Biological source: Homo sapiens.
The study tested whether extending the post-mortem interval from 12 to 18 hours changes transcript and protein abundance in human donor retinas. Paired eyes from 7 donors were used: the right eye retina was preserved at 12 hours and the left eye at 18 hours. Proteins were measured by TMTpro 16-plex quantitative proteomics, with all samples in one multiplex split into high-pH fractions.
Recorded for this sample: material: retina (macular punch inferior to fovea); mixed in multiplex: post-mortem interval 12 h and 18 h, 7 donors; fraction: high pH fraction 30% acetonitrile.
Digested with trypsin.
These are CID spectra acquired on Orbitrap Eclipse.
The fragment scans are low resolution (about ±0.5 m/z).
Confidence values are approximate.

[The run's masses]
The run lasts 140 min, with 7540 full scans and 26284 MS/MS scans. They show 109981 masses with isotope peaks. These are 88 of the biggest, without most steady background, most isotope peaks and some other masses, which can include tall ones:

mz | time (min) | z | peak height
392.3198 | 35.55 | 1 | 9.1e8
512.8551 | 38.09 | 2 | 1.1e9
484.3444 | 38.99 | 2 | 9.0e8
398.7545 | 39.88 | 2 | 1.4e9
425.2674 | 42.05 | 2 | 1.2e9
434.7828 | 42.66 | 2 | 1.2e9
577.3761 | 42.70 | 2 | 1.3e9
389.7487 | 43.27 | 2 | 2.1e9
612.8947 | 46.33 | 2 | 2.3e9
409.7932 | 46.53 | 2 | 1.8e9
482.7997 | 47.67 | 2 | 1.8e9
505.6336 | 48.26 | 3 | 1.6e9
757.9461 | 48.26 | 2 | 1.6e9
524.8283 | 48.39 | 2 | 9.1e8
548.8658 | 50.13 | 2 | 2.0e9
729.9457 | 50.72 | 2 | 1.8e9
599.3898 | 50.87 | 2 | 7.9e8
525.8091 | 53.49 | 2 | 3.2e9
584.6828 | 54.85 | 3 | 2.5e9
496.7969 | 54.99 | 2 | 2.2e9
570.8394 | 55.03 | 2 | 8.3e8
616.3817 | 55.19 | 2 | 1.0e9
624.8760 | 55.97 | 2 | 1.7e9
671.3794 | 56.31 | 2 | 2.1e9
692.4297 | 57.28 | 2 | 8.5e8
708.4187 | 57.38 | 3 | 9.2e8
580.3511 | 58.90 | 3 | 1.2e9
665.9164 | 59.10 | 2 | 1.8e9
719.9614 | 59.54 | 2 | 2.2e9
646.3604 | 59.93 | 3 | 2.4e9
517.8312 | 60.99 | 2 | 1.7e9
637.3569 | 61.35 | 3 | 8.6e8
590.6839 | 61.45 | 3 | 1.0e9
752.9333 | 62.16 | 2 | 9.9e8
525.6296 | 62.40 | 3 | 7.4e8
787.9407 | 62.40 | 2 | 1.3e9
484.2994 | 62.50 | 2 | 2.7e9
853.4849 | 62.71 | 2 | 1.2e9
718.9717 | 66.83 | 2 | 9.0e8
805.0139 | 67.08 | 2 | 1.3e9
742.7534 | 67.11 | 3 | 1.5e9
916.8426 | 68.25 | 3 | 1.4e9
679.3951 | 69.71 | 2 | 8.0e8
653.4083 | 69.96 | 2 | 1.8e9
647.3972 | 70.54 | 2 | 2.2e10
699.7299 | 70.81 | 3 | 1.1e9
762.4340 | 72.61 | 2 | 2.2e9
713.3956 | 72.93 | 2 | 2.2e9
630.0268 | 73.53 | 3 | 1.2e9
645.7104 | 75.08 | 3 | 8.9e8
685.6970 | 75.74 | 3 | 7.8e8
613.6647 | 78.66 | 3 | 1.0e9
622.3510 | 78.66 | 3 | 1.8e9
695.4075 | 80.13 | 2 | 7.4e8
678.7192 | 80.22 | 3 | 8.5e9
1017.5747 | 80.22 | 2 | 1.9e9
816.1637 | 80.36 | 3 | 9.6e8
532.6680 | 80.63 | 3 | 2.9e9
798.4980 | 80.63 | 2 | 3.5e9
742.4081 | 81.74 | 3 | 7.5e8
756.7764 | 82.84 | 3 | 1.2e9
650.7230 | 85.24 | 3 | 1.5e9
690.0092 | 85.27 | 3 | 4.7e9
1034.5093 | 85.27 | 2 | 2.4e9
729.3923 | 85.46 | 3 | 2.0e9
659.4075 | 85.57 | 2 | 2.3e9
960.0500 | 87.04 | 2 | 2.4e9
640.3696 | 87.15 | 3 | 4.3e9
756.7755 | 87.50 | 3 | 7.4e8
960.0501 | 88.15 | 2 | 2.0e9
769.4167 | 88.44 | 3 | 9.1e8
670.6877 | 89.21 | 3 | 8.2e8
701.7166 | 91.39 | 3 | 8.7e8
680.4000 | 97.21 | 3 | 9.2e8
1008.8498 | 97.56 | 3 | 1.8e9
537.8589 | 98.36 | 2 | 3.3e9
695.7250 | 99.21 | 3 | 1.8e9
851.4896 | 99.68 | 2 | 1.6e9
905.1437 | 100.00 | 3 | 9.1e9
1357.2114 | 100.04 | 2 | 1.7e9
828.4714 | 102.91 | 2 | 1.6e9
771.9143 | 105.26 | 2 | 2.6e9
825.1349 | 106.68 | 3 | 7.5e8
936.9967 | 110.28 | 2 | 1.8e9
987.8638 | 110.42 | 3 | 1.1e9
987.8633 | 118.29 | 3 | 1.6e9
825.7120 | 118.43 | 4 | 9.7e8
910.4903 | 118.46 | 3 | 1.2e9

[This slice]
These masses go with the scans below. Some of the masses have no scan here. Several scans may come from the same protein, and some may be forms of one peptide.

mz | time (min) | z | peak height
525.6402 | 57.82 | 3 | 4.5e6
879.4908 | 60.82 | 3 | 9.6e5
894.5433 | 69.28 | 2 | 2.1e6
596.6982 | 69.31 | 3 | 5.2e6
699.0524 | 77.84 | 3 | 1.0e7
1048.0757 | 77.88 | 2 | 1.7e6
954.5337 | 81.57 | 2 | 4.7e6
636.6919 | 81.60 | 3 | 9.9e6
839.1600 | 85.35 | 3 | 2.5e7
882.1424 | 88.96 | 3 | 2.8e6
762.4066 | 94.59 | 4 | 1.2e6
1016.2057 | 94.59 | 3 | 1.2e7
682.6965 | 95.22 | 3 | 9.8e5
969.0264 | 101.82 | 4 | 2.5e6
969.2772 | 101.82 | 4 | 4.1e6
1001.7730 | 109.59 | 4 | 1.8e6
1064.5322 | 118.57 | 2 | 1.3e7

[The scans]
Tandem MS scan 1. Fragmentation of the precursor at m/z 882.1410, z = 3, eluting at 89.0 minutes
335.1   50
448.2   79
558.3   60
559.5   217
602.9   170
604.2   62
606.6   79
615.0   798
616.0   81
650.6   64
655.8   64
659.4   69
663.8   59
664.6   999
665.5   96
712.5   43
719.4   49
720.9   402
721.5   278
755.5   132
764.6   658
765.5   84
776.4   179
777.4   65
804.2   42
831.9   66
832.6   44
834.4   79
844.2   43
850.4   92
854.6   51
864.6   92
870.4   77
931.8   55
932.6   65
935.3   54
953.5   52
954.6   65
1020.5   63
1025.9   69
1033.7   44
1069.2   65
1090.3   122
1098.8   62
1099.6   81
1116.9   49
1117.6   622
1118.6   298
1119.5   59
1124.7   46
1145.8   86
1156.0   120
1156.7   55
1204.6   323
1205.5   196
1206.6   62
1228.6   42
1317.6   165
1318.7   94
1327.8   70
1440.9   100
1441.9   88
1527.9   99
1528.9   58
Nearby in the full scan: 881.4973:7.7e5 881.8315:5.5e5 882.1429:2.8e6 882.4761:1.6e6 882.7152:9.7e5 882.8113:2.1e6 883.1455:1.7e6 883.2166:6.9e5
Sequence: [+304.2071]-WITAPQNLVLSPGEDGTLIC[+57.0215]R 0.99
Source protein: Neuronal cell adhesion molecule (NRCAM, Q92823)
Identified fragments: 335.1 y2, 448.2 y3, 559.5 y10(2+), 602.9 y11(2+), 615.0 b8(2+), 659.4 y12(2+), 664.6 b9(2+), 719.4 y6, 720.9 b10(2+), 755.5 b11-18(2+), 764.6 b11(2+), 776.4 b4, 777.4 b4 13C, 804.2 b12-18(2+), 834.4 y7, 935.3 y17(2+), 954.6 b15-18(2+), 1020.5 y9, 1033.7 b17-18(2+), 1090.3 b18-18(2+), 1117.6 y10, 1118.6 y10 13C, 1156.0 b19(2+), 1204.6 y11, 1205.5 y11 13C, 1228.6 b8, 1317.6 y12, 1318.7 y12 13C, 1327.8 b9, 1440.9 b10, 1441.9 b10 13C, 1527.9 b11, 1528.9 b11 13C

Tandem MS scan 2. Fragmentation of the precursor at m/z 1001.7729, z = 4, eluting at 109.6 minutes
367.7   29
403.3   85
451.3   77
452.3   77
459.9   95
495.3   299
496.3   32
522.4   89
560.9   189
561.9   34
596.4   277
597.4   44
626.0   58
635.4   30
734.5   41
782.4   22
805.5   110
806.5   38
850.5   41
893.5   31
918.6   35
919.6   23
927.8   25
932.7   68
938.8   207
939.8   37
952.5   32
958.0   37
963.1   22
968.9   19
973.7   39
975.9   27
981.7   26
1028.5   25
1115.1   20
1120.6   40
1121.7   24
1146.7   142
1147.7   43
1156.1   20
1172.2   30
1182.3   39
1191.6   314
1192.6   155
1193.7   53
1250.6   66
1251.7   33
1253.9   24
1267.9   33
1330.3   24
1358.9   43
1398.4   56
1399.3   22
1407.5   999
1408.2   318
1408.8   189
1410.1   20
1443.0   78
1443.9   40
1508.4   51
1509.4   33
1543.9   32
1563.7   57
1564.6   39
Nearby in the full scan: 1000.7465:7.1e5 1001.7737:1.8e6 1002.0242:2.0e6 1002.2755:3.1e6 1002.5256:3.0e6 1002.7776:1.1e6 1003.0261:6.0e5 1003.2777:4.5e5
Sequence: [+304.2071]-FPGQAIAMAPPIYTDVLEFDDGTPATMSQIAK[+304.2071] 0.99
Source protein: Cytochrome c1, heme protein, mitochondrial (CYC1, P08574)
Identified fragments: 403.3 b5(2+), 451.3 y1, 452.3 b1, 459.9 b6(2+), 495.3 b7(2+), 522.4 y2, 560.9 b8(2+), 596.4 b9(2+), 626.0 y9(2+), 635.4 y3, 734.5 b4, 805.5 b5, 806.5 b5 13C, 850.5 y5, 893.5 y14(2+), 918.6 b6, 919.6 b6 13C, 958.0 y15(2+), 981.7 y6, 1120.6 b8, 1172.2 y19(2+), 1191.6 b9, 1192.6 b9 13C, 1250.6 y9, 1251.7 y9 13C, 1253.9 y20(2+), 1407.5 y23(2+), 1408.8 y11, 1443.0 y24(2+), 1508.4 y25(2+), 1543.9 y26(2+)

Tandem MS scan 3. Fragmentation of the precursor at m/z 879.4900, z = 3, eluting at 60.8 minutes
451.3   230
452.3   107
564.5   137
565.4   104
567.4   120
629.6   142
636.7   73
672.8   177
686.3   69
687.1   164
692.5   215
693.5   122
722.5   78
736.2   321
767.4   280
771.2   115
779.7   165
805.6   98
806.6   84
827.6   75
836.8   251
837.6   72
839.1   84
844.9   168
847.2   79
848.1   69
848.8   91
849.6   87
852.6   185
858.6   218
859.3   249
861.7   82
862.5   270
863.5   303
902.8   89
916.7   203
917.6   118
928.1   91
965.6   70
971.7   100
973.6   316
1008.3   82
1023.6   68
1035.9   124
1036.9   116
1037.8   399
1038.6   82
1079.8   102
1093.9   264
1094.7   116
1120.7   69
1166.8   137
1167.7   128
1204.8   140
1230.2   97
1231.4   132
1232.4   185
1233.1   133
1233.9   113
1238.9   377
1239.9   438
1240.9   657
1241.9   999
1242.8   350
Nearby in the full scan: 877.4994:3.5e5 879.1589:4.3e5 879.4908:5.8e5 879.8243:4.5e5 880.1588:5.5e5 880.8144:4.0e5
Sequence: [+304.2071]-FDEK[+304.2071]ENVSNC[+57.0215]IQLK[+304.2071] 0.99
Source protein: Malignant T-cell-amplified sequence 1 (MCTS1, Q9ULC4)
Identified fragments: 451.3 y1, 564.5 y2, 567.4 b2, 629.6 b5(2+), 686.3 b6(2+), 692.5 y3, 693.5 y3 13C, 736.2 b7(2+), 779.7 b8(2+), 805.6 y4, 827.6 b9-18(2+), 836.8 b9(2+), 916.7 b10(2+), 965.6 y5, 1035.9 y12(2+), 1079.8 y6, 1093.9 b13(2+), 1166.8 y7

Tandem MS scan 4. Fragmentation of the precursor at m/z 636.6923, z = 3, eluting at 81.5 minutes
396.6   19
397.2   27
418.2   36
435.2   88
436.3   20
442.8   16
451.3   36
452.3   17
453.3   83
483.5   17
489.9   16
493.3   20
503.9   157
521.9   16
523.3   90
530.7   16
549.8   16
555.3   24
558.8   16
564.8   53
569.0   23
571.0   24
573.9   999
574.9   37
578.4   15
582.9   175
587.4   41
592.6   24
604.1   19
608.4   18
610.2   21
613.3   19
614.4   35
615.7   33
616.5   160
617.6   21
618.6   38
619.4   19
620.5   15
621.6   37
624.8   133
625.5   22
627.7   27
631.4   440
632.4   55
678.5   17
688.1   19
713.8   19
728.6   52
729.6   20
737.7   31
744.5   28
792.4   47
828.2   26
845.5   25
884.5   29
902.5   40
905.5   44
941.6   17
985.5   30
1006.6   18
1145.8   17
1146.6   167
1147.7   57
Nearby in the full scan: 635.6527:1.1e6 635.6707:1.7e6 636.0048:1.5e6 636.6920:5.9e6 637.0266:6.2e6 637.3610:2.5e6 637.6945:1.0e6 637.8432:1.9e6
Sequence: [+304.2071]-ELMNLTGTIPVPYR 0.99
Source protein: Tumor susceptibility gene 101 protein (TSG101, Q99816)
Identified fragments: 418.2 y3-17, 435.2 y3, 436.3 y3 13C, 453.3 b5(2+), 503.9 b6(2+), 523.3 b7-18(2+), 573.9 b8-18(2+), 582.9 b8(2+), 614.4 y5-17, 631.4 y5, 632.4 y5 13C, 744.5 y6, 792.4 b4, 845.5 y7, 884.5 y8-18, 902.5 y8, 905.5 b5, 985.5 y9-18, 1146.6 b8-18

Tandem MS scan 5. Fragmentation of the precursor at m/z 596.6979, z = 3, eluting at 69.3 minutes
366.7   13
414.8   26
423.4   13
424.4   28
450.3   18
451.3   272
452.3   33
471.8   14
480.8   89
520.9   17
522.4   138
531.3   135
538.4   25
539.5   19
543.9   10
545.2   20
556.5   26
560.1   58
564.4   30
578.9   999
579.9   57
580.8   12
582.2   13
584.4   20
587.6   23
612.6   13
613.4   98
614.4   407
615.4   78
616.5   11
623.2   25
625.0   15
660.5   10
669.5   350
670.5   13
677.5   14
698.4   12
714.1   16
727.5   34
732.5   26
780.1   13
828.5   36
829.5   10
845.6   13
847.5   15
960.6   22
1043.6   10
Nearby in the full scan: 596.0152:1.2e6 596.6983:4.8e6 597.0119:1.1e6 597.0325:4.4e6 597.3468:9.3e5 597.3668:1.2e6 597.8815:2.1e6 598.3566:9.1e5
Sequence: [+304.2071]-ETVNVITLYK[+304.2071] 0.99
Source protein: Tumor susceptibility gene 101 protein (TSG101, Q99816)
Identified fragments: 414.8 y4(2+), 424.4 b5(2+), 451.3 y1, 452.3 y1 13C, 480.8 b6(2+), 522.4 b7-18(2+), 531.3 b7(2+), 578.9 b8-18(2+), 614.4 y2, 615.4 y2 13C, 669.5 b9(2+), 727.5 y3, 828.5 y4, 847.5 b5, 960.6 b6

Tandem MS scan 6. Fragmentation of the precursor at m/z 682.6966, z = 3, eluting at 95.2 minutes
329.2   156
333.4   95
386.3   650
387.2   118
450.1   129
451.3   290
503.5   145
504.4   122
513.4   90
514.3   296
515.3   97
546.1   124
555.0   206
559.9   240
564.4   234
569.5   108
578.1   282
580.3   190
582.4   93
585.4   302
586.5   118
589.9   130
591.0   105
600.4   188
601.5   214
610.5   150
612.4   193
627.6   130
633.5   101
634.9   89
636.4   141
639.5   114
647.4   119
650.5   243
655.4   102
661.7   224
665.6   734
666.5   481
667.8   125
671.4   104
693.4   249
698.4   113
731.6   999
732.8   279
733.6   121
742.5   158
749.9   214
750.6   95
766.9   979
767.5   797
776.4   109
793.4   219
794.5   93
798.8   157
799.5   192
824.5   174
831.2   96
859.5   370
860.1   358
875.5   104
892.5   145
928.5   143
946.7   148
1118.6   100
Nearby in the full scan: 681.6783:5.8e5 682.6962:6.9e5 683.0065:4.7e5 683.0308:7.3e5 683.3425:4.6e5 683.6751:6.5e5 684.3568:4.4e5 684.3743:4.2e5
Sequence: [+304.2071]-WWAQEITELAQGPGR 0.90
Source protein: Phospholipase D2 (PLD2, O14939)
Identified fragments: 329.2 y3, 386.3 y4, 387.2 y4 13C, 514.3 y5, 515.3 y5 13C, 585.4 y6, 586.5 y6 13C, 610.5 b7(2+), 698.4 y7, 731.6 b9(2+), 766.9 b10(2+), 831.2 b11(2+), 859.5 b12(2+), 928.5 y9, 1118.6 b6

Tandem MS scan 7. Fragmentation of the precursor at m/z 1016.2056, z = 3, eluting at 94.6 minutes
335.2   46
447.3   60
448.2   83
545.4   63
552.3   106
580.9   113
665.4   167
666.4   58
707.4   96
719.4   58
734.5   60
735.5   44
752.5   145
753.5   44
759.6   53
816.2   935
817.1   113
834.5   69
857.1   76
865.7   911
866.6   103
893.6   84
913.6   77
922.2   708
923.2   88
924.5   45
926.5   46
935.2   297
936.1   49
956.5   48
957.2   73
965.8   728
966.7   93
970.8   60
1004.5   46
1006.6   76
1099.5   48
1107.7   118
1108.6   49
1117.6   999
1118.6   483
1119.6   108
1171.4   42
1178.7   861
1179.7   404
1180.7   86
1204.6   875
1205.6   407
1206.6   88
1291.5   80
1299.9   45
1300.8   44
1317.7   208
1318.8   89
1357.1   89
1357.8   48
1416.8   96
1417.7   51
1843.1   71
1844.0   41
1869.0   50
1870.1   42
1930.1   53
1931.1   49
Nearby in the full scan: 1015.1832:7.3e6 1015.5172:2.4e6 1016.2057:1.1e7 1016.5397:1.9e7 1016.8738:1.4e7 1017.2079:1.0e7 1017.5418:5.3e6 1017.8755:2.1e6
Against scan 1, the neutral mass is about 402.19 Da heavier. Shared peaks include that scan's y2, y3, y6, y7, y10, y11, y12 and y17(2+). Moved by the same mass, divided by the ion's charge: scan 1's b4 to 1178.7 (b8 here), b8(2+) to 816.2 (b12(2+) here), b9(2+) to 865.7 (b13(2+) here), b10 to 1843.1 (b14 here), b10(2+) to 922.2 (b14(2+) here).
Sequence: [+304.2071]-AAPYWITAPQNLVLSPGEDGTLIC[+57.0215]R 0.99
Source protein: Neuronal cell adhesion molecule (NRCAM, Q92823)
Identified fragments: 335.2 y2, 447.3 b2, 448.2 y3, 707.4 b4, 719.4 y6, 816.2 b12(2+), 834.5 y7, 865.7 b13(2+), 893.6 b5, 922.2 b14(2+), 935.2 y17(2+), 965.8 b15(2+), 970.8 y18(2+), 1006.6 b6, 1099.5 y10-18, 1107.7 b7, 1108.6 b7 13C, 1117.6 y10, 1118.6 y10 13C, 1178.7 b8, 1179.7 b8 13C, 1204.6 y11, 1205.6 y11 13C, 1317.7 y12, 1318.8 y12 13C, 1357.1 b23(2+), 1416.8 y13, 1417.7 y13 13C, 1843.1 b14, 1844.0 b14 13C, 1869.0 y17, 1870.1 y17 13C, 1930.1 b15, 1931.1 b15 13C

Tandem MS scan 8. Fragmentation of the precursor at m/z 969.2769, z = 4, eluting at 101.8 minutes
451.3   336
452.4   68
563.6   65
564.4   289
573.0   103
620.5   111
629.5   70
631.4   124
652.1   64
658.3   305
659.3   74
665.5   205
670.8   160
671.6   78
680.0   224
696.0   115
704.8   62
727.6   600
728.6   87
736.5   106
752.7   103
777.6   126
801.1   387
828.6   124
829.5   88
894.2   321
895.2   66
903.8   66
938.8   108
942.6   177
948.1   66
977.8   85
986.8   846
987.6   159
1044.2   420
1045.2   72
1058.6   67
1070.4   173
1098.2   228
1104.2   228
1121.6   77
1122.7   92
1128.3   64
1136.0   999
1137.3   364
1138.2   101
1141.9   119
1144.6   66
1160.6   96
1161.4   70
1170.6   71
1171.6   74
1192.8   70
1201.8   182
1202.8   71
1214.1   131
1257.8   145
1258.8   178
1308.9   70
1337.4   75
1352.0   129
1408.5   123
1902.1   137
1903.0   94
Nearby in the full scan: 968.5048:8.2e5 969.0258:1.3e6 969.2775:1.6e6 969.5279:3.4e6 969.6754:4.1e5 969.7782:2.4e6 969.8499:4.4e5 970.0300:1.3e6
Sequence: [+304.2071]-IVNPTLDSLTLEWDPPSHPN[+0.9840]GILTEYTLK[+304.2071] picked at isotope +1 0.90
Source protein: Neuronal cell adhesion molecule (NRCAM, Q92823)
Identified fragments: 451.3 y1, 452.4 y1 13C, 564.4 y2, 573.0 b8(2+), 629.5 b9(2+), 631.4 b3, 658.3 y15(3+), 665.5 y3, 671.6 y9(2+), 680.0 b10(2+), 736.5 b11(2+), 777.6 y11(2+), 801.1 b12(2+) or y18(3+), 828.6 y4, 894.2 b13(2+), 942.6 b6, 977.8 y15-18(2+) or y23(3+), 986.8 y15(2+), 1044.2 y16(2+), 1058.6 y6, 1128.3 y17-18(2+), 1137.3 y17(2+), 1144.6 b8, 1160.6 b18(2+), 1171.6 y7, 1192.8 y18-18(2+), 1201.8 y18(2+), 1257.8 b9, 1308.9 y20(2+), 1352.0 b22(2+), 1408.5 b23(2+) or y22(2+), 1902.1 b14, 1903.0 b14 13C

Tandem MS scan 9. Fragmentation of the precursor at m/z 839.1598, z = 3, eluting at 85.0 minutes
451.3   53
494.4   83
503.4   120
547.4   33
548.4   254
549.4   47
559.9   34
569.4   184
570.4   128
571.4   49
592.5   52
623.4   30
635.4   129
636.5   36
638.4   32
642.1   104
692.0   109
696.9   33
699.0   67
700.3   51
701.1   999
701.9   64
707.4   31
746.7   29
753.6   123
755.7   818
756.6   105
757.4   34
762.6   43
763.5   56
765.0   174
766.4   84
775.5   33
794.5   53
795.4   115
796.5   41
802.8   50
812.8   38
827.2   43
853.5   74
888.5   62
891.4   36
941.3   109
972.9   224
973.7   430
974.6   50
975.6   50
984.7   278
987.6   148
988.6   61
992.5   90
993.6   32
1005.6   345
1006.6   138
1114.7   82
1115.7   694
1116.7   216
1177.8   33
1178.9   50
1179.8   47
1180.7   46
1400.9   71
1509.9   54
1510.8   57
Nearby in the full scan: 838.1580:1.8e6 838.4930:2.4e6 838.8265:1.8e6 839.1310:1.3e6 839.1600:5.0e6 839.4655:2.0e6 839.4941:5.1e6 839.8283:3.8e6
Sequence: [+304.2071]-LLEDLVQPPTITQQSPK[+304.2071] 0.99
Source protein: Neuronal cell adhesion molecule (NRCAM, Q92823)
Identified fragments: 451.3 y1, 494.4 b6(2+), 503.4 a2, 548.4 y2, 549.4 y2 13C, 635.4 y3, 636.5 y3 13C, 692.0 y10-18(2+), 696.9 b10-18(2+), 701.1 y10(2+), 753.6 b11-18(2+), 762.6 b11(2+), 763.5 y4, 765.0 y11(2+), 775.5 b4, 888.5 b5, 891.4 y5, 941.3 b14(2+), 984.7 b15(2+), 987.6 b6, 988.6 b6 13C, 992.5 y6, 993.6 y6 13C, 1115.7 b7, 1116.7 b7 13C, 1400.9 y10, 1510.8 y11-18

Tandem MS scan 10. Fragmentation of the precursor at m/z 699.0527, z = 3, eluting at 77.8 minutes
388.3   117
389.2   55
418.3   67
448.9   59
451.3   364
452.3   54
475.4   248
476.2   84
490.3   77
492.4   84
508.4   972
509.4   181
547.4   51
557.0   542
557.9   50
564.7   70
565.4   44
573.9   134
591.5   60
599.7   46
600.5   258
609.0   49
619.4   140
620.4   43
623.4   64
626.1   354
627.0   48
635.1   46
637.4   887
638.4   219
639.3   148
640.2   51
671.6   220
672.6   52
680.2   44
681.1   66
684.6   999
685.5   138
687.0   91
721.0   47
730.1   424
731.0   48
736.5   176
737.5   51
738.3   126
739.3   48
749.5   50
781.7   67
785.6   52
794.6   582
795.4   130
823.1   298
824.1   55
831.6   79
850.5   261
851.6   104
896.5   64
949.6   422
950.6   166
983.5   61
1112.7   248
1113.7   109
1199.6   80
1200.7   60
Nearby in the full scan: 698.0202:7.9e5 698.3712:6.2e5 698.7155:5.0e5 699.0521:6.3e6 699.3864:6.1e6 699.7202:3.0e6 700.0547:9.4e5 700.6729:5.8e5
Sequence: [+304.2071]-IEFGVVYSC[+57.0215]VEGK[+304.2071] 0.99
Source protein: Inositol monophosphatase 1 (IMPA1, P29218)
Identified fragments: 418.3 b1, 448.9 y5(2+), 451.3 y1, 452.3 y1 13C, 475.4 b6(2+), 490.3 y2-18, 492.4 y6(2+), 508.4 y2, 509.4 y2 13C, 547.4 b2, 557.0 b7(2+), 573.9 y7(2+), 600.5 b8(2+), 619.4 y3-18, 623.4 y8(2+), 637.4 y3, 638.4 y3 13C, 671.6 b9-18(2+), 721.0 b10-18(2+), 730.1 b10(2+), 736.5 y4, 737.5 y4 13C, 794.6 b11(2+), 823.1 b12(2+), 850.5 b5, 851.6 b5 13C, 896.5 y5, 949.6 b6, 950.6 b6 13C, 983.5 y6, 1112.7 b7, 1113.7 b7 13C, 1199.6 b8, 1200.7 b8 13C

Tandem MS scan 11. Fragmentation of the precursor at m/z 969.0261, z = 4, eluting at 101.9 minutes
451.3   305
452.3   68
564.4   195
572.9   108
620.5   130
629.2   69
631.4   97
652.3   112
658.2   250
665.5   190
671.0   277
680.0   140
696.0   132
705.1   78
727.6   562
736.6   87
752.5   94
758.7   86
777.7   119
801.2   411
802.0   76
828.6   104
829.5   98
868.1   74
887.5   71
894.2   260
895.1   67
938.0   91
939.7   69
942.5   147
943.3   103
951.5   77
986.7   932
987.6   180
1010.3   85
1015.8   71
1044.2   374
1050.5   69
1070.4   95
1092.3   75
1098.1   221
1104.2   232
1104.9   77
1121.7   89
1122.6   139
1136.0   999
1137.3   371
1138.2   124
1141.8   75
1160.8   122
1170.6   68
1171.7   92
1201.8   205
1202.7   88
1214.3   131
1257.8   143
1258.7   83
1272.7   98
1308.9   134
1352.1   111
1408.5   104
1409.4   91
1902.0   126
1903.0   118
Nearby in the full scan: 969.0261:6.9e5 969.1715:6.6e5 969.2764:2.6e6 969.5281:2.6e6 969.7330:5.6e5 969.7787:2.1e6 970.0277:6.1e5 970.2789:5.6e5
Sequence: [+304.2071]-IVNPTLDSLTLEWDPPSHPN[+0.9840]GILTEYTLK[+304.2071] 0.90
Source protein: Neuronal cell adhesion molecule (NRCAM, Q92823)
Identified fragments: 451.3 y1, 452.3 y1 13C, 564.4 y2, 572.9 b8(2+), 631.4 b3, 658.2 y15(3+), 665.5 y3, 680.0 b10(2+), 736.6 b11(2+), 758.7 y17(3+), 777.7 y11(2+), 801.2 b12(2+) or y18(3+), 828.6 y4, 894.2 b13(2+), 938.0 y14(2+), 942.5 b14-18(2+) or b6, 951.5 b14(2+), 986.7 y15(2+), 1015.8 y24(3+), 1044.2 y16(2+), 1092.3 b17(2+), 1137.3 y17(2+), 1160.8 b18(2+), 1171.7 y7, 1201.8 y18(2+), 1257.8 b9 or b20-18(2+), 1308.9 y20(2+), 1352.1 b22(2+), 1408.5 b23(2+) or y22(2+), 1902.0 b14, 1903.0 b14 13C

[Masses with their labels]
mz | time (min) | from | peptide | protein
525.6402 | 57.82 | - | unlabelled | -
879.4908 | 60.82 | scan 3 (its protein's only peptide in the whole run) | [+304.2071]-FDEK[+304.2071]ENVSNC[+57.0215]IQLK[+304.2071] | MCTS1 (rests on one peptide)
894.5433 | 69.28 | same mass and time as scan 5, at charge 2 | [+304.2071]-ETVNVITLYK[+304.2071] | TSG101
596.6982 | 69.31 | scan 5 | [+304.2071]-ETVNVITLYK[+304.2071] | TSG101
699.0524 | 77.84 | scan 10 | [+304.2071]-IEFGVVYSC[+57.0215]VEGK[+304.2071] | IMPA1
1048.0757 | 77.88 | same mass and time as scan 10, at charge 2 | [+304.2071]-IEFGVVYSC[+57.0215]VEGK[+304.2071] | IMPA1
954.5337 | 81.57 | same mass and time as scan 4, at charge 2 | [+304.2071]-ELMNLTGTIPVPYR | TSG101
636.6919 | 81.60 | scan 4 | [+304.2071]-ELMNLTGTIPVPYR | TSG101
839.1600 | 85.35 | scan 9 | [+304.2071]-LLEDLVQPPTITQQSPK[+304.2071] | NRCAM
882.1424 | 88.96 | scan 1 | [+304.2071]-WITAPQNLVLSPGEDGTLIC[+57.0215]R | NRCAM
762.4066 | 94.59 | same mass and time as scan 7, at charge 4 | [+304.2071]-AAPYWITAPQNLVLSPGEDGTLIC[+57.0215]R | NRCAM
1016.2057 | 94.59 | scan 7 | [+304.2071]-AAPYWITAPQNLVLSPGEDGTLIC[+57.0215]R | NRCAM
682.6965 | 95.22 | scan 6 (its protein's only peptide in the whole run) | [+304.2071]-WWAQEITELAQGPGR | PLD2 (rests on one peptide)
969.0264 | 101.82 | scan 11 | [+304.2071]-IVNPTLDSLTLEWDPPSHPN[+0.9840]GILTEYTLK[+304.2071] | NRCAM
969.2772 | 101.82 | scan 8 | [+304.2071]-IVNPTLDSLTLEWDPPSHPN[+0.9840]GILTEYTLK[+304.2071] picked at isotope +1 | NRCAM
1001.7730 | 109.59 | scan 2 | [+304.2071]-FPGQAIAMAPPIYTDVLEFDDGTPATMSQIAK[+304.2071] | CYC1
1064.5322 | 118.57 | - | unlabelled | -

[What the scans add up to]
- Scans 1, 7, 8, 9 and 11: 4 peptides of Neuronal cell adhesion molecule (NRCAM, Q92823). These scans cover residues 38-54, 359-383 and 960-988 of its 1304 residues.
- Scans 4 and 5: 2 peptides of Tumor susceptibility gene 101 protein (TSG101, Q99816). These scans cover residues 24-33 and 51-64 of its 390 residues.